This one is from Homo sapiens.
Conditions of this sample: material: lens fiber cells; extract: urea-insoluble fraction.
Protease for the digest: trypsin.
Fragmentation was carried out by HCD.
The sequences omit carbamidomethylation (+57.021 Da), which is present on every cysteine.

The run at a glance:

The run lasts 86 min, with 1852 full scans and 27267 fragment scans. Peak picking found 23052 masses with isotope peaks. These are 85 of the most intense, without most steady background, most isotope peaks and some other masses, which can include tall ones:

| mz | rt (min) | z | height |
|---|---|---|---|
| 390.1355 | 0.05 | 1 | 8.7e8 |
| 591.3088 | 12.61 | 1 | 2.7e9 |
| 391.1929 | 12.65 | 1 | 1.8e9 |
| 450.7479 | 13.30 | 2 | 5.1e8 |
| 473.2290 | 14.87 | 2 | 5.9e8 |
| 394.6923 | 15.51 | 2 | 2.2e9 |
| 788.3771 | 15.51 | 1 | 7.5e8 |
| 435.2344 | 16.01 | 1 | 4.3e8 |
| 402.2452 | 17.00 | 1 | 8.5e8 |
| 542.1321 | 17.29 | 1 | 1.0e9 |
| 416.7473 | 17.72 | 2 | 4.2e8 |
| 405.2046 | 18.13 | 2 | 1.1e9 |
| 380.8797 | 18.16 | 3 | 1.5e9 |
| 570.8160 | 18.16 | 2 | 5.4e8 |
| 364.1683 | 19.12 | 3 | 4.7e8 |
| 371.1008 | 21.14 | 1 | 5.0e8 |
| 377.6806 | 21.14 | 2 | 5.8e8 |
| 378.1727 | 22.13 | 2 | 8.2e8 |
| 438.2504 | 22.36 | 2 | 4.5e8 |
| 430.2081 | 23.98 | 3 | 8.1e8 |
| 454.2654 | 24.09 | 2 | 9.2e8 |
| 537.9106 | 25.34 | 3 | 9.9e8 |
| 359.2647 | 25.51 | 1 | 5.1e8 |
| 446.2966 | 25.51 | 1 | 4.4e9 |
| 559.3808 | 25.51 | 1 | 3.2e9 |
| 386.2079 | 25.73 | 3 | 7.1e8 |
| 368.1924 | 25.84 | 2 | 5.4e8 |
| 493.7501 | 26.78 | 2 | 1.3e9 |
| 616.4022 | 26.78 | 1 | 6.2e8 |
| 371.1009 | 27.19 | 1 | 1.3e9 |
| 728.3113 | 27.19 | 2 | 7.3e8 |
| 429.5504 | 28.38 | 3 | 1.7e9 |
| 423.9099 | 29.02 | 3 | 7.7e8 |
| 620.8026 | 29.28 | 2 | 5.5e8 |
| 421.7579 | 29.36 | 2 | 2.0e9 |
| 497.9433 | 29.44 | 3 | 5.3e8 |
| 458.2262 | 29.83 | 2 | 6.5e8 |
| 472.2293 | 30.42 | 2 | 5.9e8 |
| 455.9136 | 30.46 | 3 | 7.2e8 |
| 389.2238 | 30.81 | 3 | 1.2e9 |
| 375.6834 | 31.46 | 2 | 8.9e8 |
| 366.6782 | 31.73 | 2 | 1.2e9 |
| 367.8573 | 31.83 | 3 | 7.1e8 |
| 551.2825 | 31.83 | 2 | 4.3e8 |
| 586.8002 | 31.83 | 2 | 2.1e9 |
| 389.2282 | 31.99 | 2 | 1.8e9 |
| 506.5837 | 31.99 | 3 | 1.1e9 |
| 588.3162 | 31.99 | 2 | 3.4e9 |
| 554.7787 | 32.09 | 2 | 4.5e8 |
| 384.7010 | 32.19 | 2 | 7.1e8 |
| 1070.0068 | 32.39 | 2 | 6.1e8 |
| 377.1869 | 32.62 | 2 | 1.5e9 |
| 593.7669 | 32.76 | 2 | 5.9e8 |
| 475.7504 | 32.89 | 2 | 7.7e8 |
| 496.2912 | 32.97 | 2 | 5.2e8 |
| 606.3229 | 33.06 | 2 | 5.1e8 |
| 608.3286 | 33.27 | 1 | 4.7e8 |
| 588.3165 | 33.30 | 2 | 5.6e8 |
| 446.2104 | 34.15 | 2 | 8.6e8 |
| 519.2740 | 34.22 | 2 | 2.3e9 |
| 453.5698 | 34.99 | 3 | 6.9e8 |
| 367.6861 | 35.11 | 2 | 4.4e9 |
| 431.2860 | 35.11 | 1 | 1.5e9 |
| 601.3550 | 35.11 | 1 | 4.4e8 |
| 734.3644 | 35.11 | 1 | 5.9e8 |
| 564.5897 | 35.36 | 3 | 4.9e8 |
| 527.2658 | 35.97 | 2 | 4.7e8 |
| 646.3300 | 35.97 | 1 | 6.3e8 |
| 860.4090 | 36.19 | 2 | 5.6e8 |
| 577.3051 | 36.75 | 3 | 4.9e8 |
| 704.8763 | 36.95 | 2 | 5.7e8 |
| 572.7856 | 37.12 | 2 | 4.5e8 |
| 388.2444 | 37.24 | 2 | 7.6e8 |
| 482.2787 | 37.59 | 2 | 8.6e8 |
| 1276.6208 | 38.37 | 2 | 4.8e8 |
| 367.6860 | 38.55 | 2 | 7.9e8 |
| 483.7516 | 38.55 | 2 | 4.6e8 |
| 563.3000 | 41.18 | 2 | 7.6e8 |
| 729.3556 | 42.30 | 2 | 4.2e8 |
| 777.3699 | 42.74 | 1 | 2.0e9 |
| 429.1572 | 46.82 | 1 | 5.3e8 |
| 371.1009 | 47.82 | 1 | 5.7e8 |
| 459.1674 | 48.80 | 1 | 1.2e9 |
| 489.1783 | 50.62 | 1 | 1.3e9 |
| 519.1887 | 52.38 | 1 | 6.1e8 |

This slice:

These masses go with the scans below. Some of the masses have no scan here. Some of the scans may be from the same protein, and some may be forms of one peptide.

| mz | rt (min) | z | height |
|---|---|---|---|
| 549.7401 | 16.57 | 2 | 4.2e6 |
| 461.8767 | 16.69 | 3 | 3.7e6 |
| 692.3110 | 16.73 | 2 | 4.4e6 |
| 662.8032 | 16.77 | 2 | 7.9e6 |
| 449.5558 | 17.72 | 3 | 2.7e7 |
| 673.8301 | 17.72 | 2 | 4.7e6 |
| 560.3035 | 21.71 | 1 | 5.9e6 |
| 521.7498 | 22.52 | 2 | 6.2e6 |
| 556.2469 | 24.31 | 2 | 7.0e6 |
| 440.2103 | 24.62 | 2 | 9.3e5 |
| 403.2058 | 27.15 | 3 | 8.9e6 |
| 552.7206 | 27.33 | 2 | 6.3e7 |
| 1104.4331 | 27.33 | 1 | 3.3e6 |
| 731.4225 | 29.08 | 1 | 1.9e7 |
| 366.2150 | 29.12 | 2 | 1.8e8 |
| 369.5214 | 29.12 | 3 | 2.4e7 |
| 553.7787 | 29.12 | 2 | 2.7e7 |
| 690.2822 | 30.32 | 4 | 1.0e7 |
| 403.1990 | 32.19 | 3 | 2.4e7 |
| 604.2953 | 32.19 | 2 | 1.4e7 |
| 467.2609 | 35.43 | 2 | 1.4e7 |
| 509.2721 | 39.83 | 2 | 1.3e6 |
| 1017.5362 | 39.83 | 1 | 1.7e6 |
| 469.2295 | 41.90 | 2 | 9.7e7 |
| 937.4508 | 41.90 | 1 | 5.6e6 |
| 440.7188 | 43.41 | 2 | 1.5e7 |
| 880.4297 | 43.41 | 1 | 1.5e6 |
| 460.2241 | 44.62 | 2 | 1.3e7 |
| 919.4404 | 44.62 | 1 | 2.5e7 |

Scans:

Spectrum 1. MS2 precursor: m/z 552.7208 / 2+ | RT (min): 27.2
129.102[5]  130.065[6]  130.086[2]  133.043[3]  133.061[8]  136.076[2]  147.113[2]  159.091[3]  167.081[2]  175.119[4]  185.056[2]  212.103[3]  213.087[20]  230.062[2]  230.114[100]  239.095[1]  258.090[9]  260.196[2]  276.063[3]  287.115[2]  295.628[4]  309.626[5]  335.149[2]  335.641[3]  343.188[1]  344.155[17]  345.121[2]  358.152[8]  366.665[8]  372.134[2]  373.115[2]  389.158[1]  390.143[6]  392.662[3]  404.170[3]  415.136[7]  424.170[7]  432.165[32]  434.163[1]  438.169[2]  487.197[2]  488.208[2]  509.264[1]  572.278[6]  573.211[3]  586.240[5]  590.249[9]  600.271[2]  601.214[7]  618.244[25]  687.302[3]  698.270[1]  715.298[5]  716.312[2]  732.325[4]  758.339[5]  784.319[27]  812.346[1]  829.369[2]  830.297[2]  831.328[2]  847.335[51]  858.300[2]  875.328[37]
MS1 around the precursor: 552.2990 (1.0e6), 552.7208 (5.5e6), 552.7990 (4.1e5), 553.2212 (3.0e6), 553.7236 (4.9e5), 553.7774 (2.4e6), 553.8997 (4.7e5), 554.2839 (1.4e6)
Best hit: CDRWPCPN, probability 99%
Source protein: Gap junction alpha-3 protein (GJA3, Q9Y6H8)
Ion assignments: 133.043: a1, 133.061: y1, 159.091: Imm-W, 212.103: y2-18, 213.087: y2-17, 230.114: y2, 258.090: int. PC, 276.063: b2, 309.626: b4^2+, 343.188: int. RW, 358.152: b5^2+, 372.134: y3-18, 373.115: y3-17, 390.143: y3, 404.170: a3, 415.136: b3-17, 432.165: b3, 438.169: b6^2+, 487.197: y4, 590.249: a4, 600.271: int. RWPC, 601.214: b4-17, 618.244: b4, 687.302: a5, 698.270: b5-17, 715.298: b5, 812.346: y6-17, 829.369: y6, 847.335: a6, 858.300: b6-17, 875.328: b6

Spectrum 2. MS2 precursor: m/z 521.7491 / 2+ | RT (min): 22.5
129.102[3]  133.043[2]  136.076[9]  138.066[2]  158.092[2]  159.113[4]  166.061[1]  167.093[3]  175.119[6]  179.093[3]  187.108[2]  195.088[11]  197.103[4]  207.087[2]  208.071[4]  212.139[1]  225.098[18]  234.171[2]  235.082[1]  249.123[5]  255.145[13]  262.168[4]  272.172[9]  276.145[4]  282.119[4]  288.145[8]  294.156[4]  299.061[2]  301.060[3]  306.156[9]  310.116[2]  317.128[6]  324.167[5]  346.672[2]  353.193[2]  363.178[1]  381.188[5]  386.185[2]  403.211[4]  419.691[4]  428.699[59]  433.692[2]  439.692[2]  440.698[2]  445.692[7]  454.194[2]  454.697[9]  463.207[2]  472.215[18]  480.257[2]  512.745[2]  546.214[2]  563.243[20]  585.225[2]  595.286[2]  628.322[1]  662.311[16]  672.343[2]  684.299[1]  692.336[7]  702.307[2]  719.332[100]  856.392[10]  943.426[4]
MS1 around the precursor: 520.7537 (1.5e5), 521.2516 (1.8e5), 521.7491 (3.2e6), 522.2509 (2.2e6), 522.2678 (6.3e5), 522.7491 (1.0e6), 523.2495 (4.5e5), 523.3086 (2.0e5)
Best hit: VSHGVCMPR, probability 99%
Source protein: Lengsin (LGSN, Q5TDP6)
Ion assignments: 133.043: Imm-C(cam), 158.092: y1-17, 159.113: a2, 167.093: int. HG-28, 175.119: y1, 187.108: b2, 195.088: int. HG, 197.103: int. SH-28, 207.087: int. SH-18, 225.098: int. SH, 255.145: y2-17, 272.172: y2, 282.119: int. SHG, 294.156: int. HGV, 306.156: b3-18, 317.128: int. GVC, 324.167: b3, 353.193: a4, 363.178: b4-18, 381.188: b4, 386.185: y3-17, 403.211: y3, 428.699: y7^2+, 463.207: y8-18^2+, 472.215: y8^2+, 480.257: b5, 512.745: p-18^2+, 546.214: y4-17, 563.243: y4, 662.311: y5, 702.307: y6-17, 719.332: y6, 856.392: y7, 943.426: y8

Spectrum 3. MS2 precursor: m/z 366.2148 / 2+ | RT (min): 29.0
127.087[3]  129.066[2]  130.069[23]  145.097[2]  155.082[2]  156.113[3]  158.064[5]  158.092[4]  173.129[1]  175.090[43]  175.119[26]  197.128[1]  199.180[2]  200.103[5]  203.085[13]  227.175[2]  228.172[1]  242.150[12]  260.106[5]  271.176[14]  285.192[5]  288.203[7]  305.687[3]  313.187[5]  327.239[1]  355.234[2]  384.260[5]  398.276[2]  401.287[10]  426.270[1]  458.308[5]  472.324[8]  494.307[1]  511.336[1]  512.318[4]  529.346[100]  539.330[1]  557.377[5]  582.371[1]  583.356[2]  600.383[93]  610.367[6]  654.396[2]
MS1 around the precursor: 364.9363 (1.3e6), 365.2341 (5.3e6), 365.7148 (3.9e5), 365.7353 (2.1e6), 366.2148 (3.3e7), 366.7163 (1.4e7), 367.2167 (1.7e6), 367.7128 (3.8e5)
Best hit: MAGALLR, probability 99%
Source protein: Gap junction alpha-3 protein (GJA3, Q9Y6H8)
Ion assignments: 129.066: int. AG, 158.092: y1-17, 175.090: a2, 175.119: y1, 199.180: int. LL-28, 200.103: int. AGA, 203.085: b2, 227.175: int. LL, 242.150: int. GAL, 260.106: b3, 271.176: y2-17, 288.203: y2, 313.187: int. AGAL, 355.234: int. GALL, 384.260: y3-17, 401.287: y3, 472.324: y4, 512.318: y5-17, 529.346: y5, 583.356: y6-17, 600.383: y6

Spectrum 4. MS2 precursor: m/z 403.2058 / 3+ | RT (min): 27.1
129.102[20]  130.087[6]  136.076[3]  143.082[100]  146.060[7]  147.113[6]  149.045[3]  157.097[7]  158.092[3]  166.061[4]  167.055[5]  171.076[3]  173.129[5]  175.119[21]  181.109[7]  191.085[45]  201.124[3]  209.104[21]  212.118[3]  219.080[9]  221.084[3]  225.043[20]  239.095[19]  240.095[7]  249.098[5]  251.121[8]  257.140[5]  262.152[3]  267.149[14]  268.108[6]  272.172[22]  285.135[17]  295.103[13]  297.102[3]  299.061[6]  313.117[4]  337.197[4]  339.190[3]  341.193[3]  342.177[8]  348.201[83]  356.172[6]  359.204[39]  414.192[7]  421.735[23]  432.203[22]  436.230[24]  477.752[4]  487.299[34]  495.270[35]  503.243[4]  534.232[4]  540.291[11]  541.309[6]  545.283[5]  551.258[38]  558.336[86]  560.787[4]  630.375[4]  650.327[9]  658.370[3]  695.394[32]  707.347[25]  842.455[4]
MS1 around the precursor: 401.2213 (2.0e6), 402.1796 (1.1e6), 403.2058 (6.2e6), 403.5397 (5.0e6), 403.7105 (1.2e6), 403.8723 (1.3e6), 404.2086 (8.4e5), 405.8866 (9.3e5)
Best hit: SMFFHAKPSR, probability 99%
Source protein: Thiamine transporter 2 (SLC19A3, Q9BZV2)
Ion assignments: 158.092: y1-17, 175.119: y1, 181.109: int. HA-28, 191.085: a2, 209.104: int. HA, 219.080: b2, 257.140: int. FH-28, 262.152: y2, 285.135: int. FH, 337.197: int. HAK, 341.193: y3-18, 342.177: y3-17, 348.201: y6^2+, 356.172: int. FHA, 359.204: y3, 421.735: y7^2+, 432.203: int. FFH, 487.299: y4, 495.270: y8^2+, 503.243: int. FFHA, 541.309: y5-17, 558.336: y5, 560.787: y9^2+, 695.394: y6, 842.455: y7

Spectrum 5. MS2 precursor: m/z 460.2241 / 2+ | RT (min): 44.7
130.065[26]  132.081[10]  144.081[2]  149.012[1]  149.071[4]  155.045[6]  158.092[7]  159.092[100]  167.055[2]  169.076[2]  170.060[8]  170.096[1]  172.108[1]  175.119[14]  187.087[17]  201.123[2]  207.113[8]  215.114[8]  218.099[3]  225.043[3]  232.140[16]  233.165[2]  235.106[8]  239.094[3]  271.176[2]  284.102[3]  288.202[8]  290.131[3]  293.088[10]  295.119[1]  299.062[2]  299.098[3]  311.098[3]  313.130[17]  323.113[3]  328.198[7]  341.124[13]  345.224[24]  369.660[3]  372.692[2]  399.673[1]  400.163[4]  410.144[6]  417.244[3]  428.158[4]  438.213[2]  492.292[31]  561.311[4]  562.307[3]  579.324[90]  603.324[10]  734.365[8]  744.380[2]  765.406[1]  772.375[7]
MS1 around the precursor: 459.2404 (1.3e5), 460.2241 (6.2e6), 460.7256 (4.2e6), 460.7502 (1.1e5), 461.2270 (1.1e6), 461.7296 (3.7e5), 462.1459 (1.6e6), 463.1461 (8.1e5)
Best hit: GD[-18.0106]WSFLGR, probability 90%
Source protein: Gap junction alpha-3 protein (GJA3, Q9Y6H8)
Ion assignments: 155.045: b2, 158.092: y1-17, 159.092: Imm-W, 175.119: y1, 207.113: int. SF-28, 215.114: y2-17, 232.140: y2, 235.106: int. SF, 284.102: int. D[-18.0106]W, 313.130: a3, 323.113: b3-18, 328.198: y3-17, 341.124: b3, 345.224: y3, 400.163: a4, 410.144: b4-18, 428.158: b4, 492.292: y4, 561.311: y5-18, 579.324: y5, 765.406: y6

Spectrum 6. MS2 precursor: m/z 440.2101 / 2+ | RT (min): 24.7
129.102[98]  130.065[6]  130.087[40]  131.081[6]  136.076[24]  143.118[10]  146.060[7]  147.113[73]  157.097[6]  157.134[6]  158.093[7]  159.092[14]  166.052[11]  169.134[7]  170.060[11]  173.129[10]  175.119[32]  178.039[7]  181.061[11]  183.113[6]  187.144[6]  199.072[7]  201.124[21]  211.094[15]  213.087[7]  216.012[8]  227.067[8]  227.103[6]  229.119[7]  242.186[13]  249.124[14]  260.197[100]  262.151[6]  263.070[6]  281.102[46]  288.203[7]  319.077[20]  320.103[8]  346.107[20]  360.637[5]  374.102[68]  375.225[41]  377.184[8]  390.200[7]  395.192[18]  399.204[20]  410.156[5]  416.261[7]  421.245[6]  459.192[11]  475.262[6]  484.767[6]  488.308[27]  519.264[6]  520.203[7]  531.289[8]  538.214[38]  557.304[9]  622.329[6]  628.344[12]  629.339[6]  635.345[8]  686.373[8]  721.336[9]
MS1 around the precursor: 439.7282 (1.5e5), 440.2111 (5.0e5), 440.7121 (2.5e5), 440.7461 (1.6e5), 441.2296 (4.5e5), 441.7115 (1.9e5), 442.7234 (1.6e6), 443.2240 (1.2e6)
Best hit: EDM[+15.9949]IDIK, probability 99%
Source protein: Ras-related protein Rab-6A (RAB6A, P20340)
Ion assignments: 129.102: y1-18, 130.087: y1-17, 147.113: y1, 227.067: b2-18, 242.186: y2-18, 260.197: y2, 374.102: b3-18, 375.225: y3, 488.308: y4, 635.345: y5, 686.373: y6-64

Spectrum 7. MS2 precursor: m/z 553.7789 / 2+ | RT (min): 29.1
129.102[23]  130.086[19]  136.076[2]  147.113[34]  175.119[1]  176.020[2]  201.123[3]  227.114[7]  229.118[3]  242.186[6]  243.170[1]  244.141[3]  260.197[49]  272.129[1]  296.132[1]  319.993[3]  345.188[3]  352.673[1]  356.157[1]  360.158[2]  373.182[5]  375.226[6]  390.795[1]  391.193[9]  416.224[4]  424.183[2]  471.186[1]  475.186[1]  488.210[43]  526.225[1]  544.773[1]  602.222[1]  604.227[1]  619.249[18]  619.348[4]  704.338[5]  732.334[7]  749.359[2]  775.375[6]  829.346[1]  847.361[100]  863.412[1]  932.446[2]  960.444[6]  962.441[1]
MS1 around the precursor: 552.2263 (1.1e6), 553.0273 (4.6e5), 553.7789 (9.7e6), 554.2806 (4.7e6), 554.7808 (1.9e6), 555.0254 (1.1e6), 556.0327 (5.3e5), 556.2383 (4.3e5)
Relative to scan 6, the neutral mass is about 227.14 Da heavier. Recurring here: that scan's y1, y2 and y3.
Best hit: SREDMIDIK, probability 99%
Source protein: Ras-related protein Rab-6A (RAB6A, P20340)
Ion assignments: 129.102: y1-18, 130.086: y1-17, 147.113: y1, 201.123: int. ID-28, 227.114: b2-17, 229.118: int. ID, 242.186: y2-18, 243.170: y2-17, 244.141: b2, 260.197: y2, 345.188: a3, 356.157: b3-17, 360.158: int. DMI, 373.182: b3, 375.226: y3, 424.183: b7^2+, 471.186: b4-17, 475.186: int. DMID, 488.210: b4, 544.773: p-18^2+, 602.222: b5-17, 619.249: b5, 619.348: y5, 704.338: a6, 732.334: b6, 829.346: b7-18, 847.361: b7, 863.412: y7, 932.446: a8, 960.444: b8

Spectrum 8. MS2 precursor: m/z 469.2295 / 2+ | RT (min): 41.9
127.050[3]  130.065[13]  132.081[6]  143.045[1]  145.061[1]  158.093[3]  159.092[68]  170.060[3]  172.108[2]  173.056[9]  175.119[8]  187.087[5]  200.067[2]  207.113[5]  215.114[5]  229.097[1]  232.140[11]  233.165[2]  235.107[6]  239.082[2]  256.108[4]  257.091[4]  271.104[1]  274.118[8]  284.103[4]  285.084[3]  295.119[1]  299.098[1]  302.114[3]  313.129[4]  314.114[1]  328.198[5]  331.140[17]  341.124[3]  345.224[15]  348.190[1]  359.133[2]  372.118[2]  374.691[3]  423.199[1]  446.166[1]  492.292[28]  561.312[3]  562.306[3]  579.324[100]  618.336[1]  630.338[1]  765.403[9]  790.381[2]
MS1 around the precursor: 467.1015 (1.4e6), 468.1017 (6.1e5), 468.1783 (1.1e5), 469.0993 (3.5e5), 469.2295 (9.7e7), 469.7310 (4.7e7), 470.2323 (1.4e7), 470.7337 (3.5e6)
Against scan 5, this peptide measures about 18.01 Da heavier. The peaks in common include that scan's y1, y2, y3, y4, y5 and y6. Shifted by that mass: that scan's b2 to 173.056, b3 to 359.133, b4 to 446.166.
Best hit: GDWSFLGR, probability 99%
Source protein: Gap junction alpha-3 protein (GJA3, Q9Y6H8)
Ion assignments: 145.061: a2, 158.093: y1-17, 159.092: Imm-W, 173.056: b2, 175.119: y1, 207.113: int. SF-28, 215.114: y2-17, 232.140: y2, 235.107: int. SF, 256.108: int. WS-18, 274.118: int. WS, 302.114: int. DW, 328.198: y3-17, 331.140: a3, 341.124: b3-18, 345.224: y3, 348.190: int. SFL, 359.133: b3, 374.691: y6-17^2+, 446.166: b4, 492.292: y4, 561.312: y5-18, 579.324: y5, 765.403: y6

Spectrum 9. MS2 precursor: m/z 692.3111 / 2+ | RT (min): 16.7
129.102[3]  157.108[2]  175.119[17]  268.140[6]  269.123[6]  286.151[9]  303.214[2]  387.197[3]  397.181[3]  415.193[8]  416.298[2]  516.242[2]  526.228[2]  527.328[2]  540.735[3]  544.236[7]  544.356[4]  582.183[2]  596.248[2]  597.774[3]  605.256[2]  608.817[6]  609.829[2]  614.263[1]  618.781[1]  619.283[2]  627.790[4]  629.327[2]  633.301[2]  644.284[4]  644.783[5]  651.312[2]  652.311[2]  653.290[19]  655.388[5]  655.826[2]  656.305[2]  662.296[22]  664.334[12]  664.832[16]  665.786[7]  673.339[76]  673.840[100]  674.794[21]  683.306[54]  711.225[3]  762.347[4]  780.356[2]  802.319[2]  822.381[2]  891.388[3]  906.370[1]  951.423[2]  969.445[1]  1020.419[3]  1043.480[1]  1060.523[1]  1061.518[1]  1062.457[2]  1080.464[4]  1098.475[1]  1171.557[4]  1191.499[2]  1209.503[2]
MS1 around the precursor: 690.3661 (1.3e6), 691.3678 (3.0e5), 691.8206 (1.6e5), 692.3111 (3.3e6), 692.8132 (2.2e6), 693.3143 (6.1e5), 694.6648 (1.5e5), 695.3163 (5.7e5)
Best hit: EREEEEQLKR and a calcium ion in place of two protons (+37.947 Da), position not fixed by the fragments, probability 85%
Source protein: Gap junction alpha-3 protein (GJA3, Q9Y6H8)
Ion assignments: 157.108: y1-18, 175.119: y1, 268.140: b2-18, 269.123: b2-17, 286.151: b2, 303.214: y2, 387.197: a3, 397.181: b3-18, 415.193: b3, 416.298: y3, 516.242: a4, 526.228: b4-18, 527.328: y4-17, 540.735: y8-18^2+, 544.236: b4, 544.356: y4, 596.248: b9-18^2+, 605.256: b9^2+, 618.781: y9-18^2+, 619.283: y9-17^2+, 627.790: y9^2+, 683.306: p-18^2+, 822.381: y6-18, 951.423: y7-18, 1080.464: y8-18, 1098.475: y8, 1191.499: b9-18, 1209.503: b9

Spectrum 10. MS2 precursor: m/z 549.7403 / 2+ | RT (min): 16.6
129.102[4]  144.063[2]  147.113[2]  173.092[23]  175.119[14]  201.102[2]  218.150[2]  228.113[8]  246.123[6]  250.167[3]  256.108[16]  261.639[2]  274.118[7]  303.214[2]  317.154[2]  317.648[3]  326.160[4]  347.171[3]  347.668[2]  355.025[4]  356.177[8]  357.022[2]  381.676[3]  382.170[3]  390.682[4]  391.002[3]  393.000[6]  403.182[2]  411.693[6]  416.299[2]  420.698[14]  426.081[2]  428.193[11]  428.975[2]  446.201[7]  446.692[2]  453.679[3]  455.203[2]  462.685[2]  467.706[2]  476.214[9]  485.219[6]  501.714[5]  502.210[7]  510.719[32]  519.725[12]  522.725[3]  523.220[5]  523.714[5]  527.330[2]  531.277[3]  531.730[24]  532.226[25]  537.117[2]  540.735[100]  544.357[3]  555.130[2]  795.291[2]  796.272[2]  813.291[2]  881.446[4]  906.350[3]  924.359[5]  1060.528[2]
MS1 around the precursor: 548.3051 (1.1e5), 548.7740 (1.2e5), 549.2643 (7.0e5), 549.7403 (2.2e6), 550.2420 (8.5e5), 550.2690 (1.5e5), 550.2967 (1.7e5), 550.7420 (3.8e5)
Best hit: none found

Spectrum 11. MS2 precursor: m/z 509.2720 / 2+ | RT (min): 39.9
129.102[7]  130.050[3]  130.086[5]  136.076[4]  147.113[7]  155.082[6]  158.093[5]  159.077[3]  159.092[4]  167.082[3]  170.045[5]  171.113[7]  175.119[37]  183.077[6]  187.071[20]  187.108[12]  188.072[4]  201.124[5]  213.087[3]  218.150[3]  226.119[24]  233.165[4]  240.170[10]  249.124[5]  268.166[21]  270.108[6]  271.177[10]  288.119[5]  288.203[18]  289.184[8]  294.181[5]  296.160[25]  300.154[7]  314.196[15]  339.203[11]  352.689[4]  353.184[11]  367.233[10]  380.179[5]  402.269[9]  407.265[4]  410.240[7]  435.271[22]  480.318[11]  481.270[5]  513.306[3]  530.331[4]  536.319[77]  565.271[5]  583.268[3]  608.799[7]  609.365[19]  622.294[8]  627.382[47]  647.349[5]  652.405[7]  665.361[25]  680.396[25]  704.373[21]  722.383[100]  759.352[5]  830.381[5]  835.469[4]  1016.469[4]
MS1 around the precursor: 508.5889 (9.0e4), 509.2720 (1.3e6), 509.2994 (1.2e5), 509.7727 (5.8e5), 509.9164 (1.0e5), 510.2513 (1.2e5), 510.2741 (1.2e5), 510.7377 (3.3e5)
Best hit: [-17.0265]-QALGETFIR, probability 99%
Source protein: Lengsin (LGSN, Q5TDP6)
Ion assignments: 155.082: a2, 158.093: y1-17, 159.077: int. GE-28, 171.113: int. LG, 175.119: y1, 183.077: b2, 187.071: int. GE, 249.124: int. TF, 268.166: a3, 270.108: int. GET-18, 271.177: y2-17, 288.119: int. GET, 288.203: y2, 296.160: b3, 300.154: int. LGE, 352.689: y6-18^2+, 353.184: b4, 435.271: y3, 536.319: y4, 583.268: b6, 647.349: y5-18, 665.361: y5, 704.373: y6-18, 722.383: y6, 835.469: y7

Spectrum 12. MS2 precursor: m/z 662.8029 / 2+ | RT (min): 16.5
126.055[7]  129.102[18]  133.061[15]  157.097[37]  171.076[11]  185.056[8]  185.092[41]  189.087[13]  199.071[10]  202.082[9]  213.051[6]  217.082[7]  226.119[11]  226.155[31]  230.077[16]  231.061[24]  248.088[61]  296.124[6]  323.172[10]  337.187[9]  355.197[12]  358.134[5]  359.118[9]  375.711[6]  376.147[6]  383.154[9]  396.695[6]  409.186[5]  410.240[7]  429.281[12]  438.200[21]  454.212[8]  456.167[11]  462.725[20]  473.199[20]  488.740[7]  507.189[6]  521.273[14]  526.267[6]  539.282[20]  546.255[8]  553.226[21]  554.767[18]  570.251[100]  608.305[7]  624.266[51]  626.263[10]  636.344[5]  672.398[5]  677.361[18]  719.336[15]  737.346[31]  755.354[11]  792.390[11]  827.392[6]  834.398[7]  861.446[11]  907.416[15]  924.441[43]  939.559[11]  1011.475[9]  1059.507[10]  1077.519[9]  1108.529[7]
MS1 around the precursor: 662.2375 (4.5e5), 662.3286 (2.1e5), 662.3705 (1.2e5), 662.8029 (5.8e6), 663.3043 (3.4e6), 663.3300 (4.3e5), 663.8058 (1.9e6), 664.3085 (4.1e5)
Best hit: ESPSPKEPPQDN, probability 99%
Source protein: Gap junction alpha-3 protein (GJA3, Q9Y6H8)
Ion assignments: 133.061: y1, 157.097: int. SP-28, 185.092: int. SP, 189.087: a2, 199.071: b2-18, 217.082: b2, 226.119: int. PQ, 226.155: int. PK, 230.077: y2-18, 231.061: y2-17, 248.088: y2, 296.124: b3-18, 323.172: int. PPQ, 337.187: int. PKE-18, 355.197: int. PKE, 358.134: y3-18, 359.118: y3-17, 376.147: y3, 383.154: b4-18, 410.240: int. PSPK, 438.200: int. PPQD, 454.212: y8-17^2+, 456.167: y4-17, 462.725: y8^2+, 473.199: y4, 539.282: int. PSPKE, 546.255: y10-17^2+, 553.226: y5-17, 554.767: y10^2+, 570.251: y5, 608.305: b6-18, 677.361: int. PKEPPQ, 737.346: b7-18, 755.354: b7, 827.392: y7, 834.398: b8-18, 907.416: y8-17, 924.441: y8, 1011.475: y9, 1059.507: b10-18, 1077.519: b10, 1108.529: y10

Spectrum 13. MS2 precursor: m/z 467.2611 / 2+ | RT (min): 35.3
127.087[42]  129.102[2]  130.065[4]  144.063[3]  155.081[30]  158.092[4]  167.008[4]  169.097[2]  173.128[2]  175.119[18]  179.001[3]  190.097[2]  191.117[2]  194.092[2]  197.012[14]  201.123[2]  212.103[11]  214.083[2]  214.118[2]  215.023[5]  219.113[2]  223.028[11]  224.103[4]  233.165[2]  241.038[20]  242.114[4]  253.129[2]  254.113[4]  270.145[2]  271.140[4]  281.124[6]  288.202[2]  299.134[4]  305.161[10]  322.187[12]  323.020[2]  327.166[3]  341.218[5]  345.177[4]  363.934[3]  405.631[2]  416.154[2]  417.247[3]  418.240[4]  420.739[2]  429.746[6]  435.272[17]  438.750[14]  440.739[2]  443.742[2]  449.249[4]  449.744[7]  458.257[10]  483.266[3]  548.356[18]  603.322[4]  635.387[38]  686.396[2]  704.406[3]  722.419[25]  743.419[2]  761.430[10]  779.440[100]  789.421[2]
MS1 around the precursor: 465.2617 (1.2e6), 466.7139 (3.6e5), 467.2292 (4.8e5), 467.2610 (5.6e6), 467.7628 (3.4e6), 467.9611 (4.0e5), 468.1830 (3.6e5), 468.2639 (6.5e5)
Best hit: GPGSSLIFR, probability 99%
Source protein: Phosphatidylinositol 4-phosphate 5-kinase-like protein 1 (PIP5KL1, Q5T9C9)
Ion assignments: 127.087: a2, 155.081: b2, 158.092: y1-17, 173.128: int. SL-28, 175.119: y1, 194.092: b3-18, 201.123: int. SL, 212.103: b3, 224.103: int. PGS-18, 242.114: int. PGS, 271.140: a4, 281.124: b4-18, 299.134: b4, 305.161: y2-17, 322.187: y2, 345.177: int. GSSL, 418.240: y3-17, 429.746: y8-18^2+, 435.272: y3, 438.750: y8^2+, 458.257: p-18^2+, 548.356: y4, 635.387: y5, 704.406: y6-18, 722.419: y6, 761.430: y7-18, 779.440: y7

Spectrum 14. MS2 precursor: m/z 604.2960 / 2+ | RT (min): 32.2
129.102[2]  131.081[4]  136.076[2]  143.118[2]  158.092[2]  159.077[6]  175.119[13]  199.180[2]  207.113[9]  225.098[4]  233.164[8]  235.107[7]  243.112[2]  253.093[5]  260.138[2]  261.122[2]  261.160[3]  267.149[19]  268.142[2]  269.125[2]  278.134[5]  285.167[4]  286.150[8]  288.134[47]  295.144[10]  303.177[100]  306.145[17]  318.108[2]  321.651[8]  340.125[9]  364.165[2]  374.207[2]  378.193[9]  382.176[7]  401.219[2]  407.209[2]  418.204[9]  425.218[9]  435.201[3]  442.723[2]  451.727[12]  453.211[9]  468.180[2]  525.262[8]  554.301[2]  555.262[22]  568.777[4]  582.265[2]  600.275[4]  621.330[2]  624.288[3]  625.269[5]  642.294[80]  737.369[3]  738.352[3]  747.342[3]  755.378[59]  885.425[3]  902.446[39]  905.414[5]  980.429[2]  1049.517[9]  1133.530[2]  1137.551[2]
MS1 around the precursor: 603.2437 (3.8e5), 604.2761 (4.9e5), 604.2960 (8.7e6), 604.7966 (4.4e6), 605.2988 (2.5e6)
Best hit: ASFFLSHDQR, probability 99%
Source protein: Phosphatidylinositol 4-phosphate 5-kinase-like protein 1 (PIP5KL1, Q5T9C9)
Ion assignments: 131.081: a2, 158.092: y1-17, 159.077: b2, 175.119: y1, 207.113: int. SF-28, 225.098: int. SH, 233.164: int. FL-28, 235.107: int. SF, 253.093: int. HD, 261.160: int. FL, 267.149: int. FF-28, 285.167: y2-18, 286.150: y2-17, 288.134: b3-18, 295.144: int. FF, 303.177: y2, 306.145: b3, 321.651: y5^2+, 340.125: int. SHD, 364.165: int. SFF-18, 378.193: y6^2+, 382.176: int. SFF, 418.204: y3, 425.218: a4, 435.201: b4-18, 442.723: y7-18^2+, 451.727: y7^2+, 453.211: b4, 468.180: int. SHDQ, 525.262: y8^2+, 555.262: y4, 568.777: y9^2+, 624.288: y5-18, 625.269: y5-17, 642.294: y5, 737.369: y6-18, 738.352: y6-17, 755.378: y6, 885.425: y7-17, 902.446: y7, 905.414: b8, 1049.517: y8

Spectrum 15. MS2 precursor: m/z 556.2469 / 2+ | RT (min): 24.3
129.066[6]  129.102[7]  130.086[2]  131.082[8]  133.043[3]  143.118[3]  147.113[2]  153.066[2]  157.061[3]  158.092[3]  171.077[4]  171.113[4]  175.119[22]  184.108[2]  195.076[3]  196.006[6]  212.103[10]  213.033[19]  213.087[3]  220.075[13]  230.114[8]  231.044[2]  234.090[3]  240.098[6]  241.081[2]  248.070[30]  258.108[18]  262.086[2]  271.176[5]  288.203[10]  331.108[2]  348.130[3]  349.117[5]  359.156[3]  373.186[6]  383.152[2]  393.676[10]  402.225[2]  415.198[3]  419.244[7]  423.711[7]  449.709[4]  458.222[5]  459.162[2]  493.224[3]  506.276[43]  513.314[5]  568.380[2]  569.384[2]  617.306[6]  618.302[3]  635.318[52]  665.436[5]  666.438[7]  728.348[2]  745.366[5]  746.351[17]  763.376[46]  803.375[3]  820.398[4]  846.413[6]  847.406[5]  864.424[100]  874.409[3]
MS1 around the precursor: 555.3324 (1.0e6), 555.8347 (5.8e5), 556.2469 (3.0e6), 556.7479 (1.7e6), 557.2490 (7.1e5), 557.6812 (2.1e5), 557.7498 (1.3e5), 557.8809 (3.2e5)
Best hit: SCTQESMLR, probability 99%
Source protein: Phospholipid-transporting ATPase IB (ATP8A2, Q9NTI2)
Ion assignments: 133.043: Imm-C(cam), 158.092: y1-17, 175.119: y1, 212.103: int. TQ-18, 220.075: a2, 230.114: int. TQ, 234.090: int. CT-28, 240.098: int. QE-18, 248.070: b2, 258.108: int. QE, 262.086: int. CT, 271.176: y2-17, 288.203: y2, 331.108: b3-18, 349.117: b3, 359.156: int. TQE, 373.186: y6-18^2+, 419.244: y3, 423.711: y7-18^2+, 459.162: b4-18, 506.276: y4, 617.306: y5-18, 635.318: y5, 745.366: y6-18, 746.351: y6-17, 763.376: y6, 846.413: y7-18, 864.424: y7

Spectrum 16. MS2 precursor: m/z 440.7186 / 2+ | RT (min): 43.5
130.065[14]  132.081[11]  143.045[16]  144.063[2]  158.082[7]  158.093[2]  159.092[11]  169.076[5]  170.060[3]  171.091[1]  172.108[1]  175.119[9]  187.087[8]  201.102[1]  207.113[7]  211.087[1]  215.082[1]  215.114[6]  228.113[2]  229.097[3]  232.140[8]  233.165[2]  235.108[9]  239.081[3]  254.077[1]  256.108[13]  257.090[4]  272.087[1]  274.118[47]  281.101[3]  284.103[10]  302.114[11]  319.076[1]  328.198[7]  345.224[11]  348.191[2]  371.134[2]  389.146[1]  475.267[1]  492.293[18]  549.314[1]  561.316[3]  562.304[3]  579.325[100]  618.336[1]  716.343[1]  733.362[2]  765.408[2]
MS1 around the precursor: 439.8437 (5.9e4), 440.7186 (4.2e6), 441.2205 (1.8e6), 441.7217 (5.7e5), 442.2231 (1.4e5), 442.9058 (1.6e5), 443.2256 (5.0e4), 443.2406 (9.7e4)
Compared with scan 8, this peptide measures about 57.02 Da lighter. Recurring here: that scan's y1, y2, y3, y4, y5 and y6. Moved by the same mass: scan 8's b3 to 302.114 (b2 here), b4 to 389.146 (b3 here).
Best hit: DWSFLGR, probability 99%
Source protein: Gap junction alpha-3 protein (GJA3, Q9Y6H8)
Ion assignments: 158.093: y1-17, 159.092: Imm-W, 175.119: y1, 207.113: int. SF-28, 215.114: y2-17, 232.140: y2, 235.108: int. SF, 274.118: a2, 284.103: b2-18, 302.114: b2, 328.198: y3-17, 345.224: y3, 348.191: int. SFL, 371.134: b3-18, 389.146: b3, 475.267: y4-17, 492.293: y4, 561.316: y5-18, 562.304: y5-17, 579.325: y5, 765.408: y6

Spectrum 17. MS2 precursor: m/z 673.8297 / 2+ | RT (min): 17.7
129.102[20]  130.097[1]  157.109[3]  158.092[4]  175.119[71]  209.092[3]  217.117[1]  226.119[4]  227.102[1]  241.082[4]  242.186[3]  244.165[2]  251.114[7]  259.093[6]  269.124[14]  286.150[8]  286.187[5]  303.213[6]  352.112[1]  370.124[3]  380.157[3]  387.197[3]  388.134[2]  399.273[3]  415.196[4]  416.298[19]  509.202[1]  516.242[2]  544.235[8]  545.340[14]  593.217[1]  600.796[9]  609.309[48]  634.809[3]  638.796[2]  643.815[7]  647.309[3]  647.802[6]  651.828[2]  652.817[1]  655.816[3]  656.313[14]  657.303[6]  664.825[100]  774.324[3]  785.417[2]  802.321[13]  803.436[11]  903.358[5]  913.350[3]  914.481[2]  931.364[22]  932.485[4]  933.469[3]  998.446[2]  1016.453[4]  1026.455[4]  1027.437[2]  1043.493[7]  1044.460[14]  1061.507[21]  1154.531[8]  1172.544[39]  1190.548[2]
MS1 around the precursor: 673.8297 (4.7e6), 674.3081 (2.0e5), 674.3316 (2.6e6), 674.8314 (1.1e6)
Compared with scan 9, the neutral mass is about 36.96 Da lighter. The peaks in common include that scan's b2, b3, b4, y1, y2 and y3. Shifted by that mass, divided by the ion's charge: scan 9's b9 to 1172.544, y8 to 1061.507, y9^2+ to 609.309.
Best hit: EREEEEQ[+0.9840]LKR, probability 99%
Source protein: Gap junction alpha-3 protein (GJA3, Q9Y6H8)
Ion assignments: 157.109: y1-18, 158.092: y1-17, 175.119: y1, 241.082: int. EE-18, 242.186: int. LK, 259.093: int. EE, 269.124: b2-17, 286.150: b2, 286.187: y2-17, 303.213: y2, 370.124: int. EEE-18, 387.197: a3, 388.134: int. EEE, 399.273: y3-17, 415.196: b3, 416.298: y3, 516.242: a4, 544.235: b4, 545.340: y4, 600.796: y9-17^2+, 609.309: y9^2+, 664.825: p-18^2+, 774.324: a6, 785.417: y6-18, 802.321: b6, 913.350: b7-18, 931.364: b7, 1043.493: y8-18, 1061.507: y8, 1154.531: b9-18, 1172.544: b9

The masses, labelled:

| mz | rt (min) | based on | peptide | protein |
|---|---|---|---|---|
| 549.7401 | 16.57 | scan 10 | unlabelled | - |
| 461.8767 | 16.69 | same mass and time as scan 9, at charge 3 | EREEEEQLKR + a calcium ion in place of two protons (+37.947 Da) (site open) | GJA3 |
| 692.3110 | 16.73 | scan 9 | EREEEEQLKR with a calcium ion in place of two protons (+37.947 Da) (unlocalised) | GJA3 |
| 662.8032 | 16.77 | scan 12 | ESPSPKEPPQDN | GJA3 |
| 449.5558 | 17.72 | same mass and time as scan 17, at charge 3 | EREEEEQ[+0.9840]LKR | GJA3 |
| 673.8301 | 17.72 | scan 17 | EREEEEQ[+0.9840]LKR | GJA3 |
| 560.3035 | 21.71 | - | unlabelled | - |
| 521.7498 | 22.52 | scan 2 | VSHGVCMPR | LGSN |
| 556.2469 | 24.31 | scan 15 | SCTQESMLR | ATP8A2 |
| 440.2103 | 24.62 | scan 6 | EDM[+15.9949]IDIK | RAB6A |
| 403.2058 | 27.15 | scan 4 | SMFFHAKPSR | SLC19A3 |
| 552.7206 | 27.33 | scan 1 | CDRWPCPN | GJA3 |
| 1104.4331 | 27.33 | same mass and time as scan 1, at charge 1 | CDRWPCPN | GJA3 |
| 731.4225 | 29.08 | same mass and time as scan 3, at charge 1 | MAGALLR | GJA3 |
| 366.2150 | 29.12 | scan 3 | MAGALLR | GJA3 |
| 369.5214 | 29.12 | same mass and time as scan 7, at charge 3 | SREDMIDIK | RAB6A |
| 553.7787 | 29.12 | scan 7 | SREDMIDIK | RAB6A |
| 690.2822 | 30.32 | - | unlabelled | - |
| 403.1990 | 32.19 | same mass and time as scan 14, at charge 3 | ASFFLSHDQR | PIP5KL1 |
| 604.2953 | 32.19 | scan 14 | ASFFLSHDQR | PIP5KL1 |
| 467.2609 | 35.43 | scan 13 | GPGSSLIFR | PIP5KL1 |
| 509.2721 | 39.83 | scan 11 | [-17.0265]-QALGETFIR | LGSN |
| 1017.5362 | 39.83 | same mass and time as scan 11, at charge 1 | [-17.0265]-QALGETFIR | LGSN |
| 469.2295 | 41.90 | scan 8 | GDWSFLGR | GJA3 |
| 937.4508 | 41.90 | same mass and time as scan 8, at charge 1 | GDWSFLGR | GJA3 |
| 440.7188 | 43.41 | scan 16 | DWSFLGR | GJA3 |
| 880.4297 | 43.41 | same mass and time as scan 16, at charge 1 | DWSFLGR | GJA3 |
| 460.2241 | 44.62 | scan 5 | GD[-18.0106]WSFLGR | GJA3 |
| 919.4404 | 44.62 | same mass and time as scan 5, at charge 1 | GD[-18.0106]WSFLGR | GJA3 |

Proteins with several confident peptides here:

- Scans 1, 3, 5, 8, 9, 12, 16 and 17: 6 peptides of Gap junction alpha-3 protein (GJA3, Q9Y6H8). These scans cover residues 2-9, 108-129, 141-147 and 181-188 of its 435 residues.
- Scans 2 and 11: 2 peptides of Lengsin (LGSN, Q5TDP6). These scans cover residues 113-121 and 474-482 of its 509 residues.
- Scans 6 and 7: 2 peptides of Ras-related protein Rab-6A (RAB6A, P20340). These scans cover residues 184-192 of its 208 residues.
- Scans 13 and 14: 2 peptides of Phosphatidylinositol 4-phosphate 5-kinase-like protein 1 (PIP5KL1, Q5T9C9). These scans cover residues 140-149 and 295-303 of its 394 residues.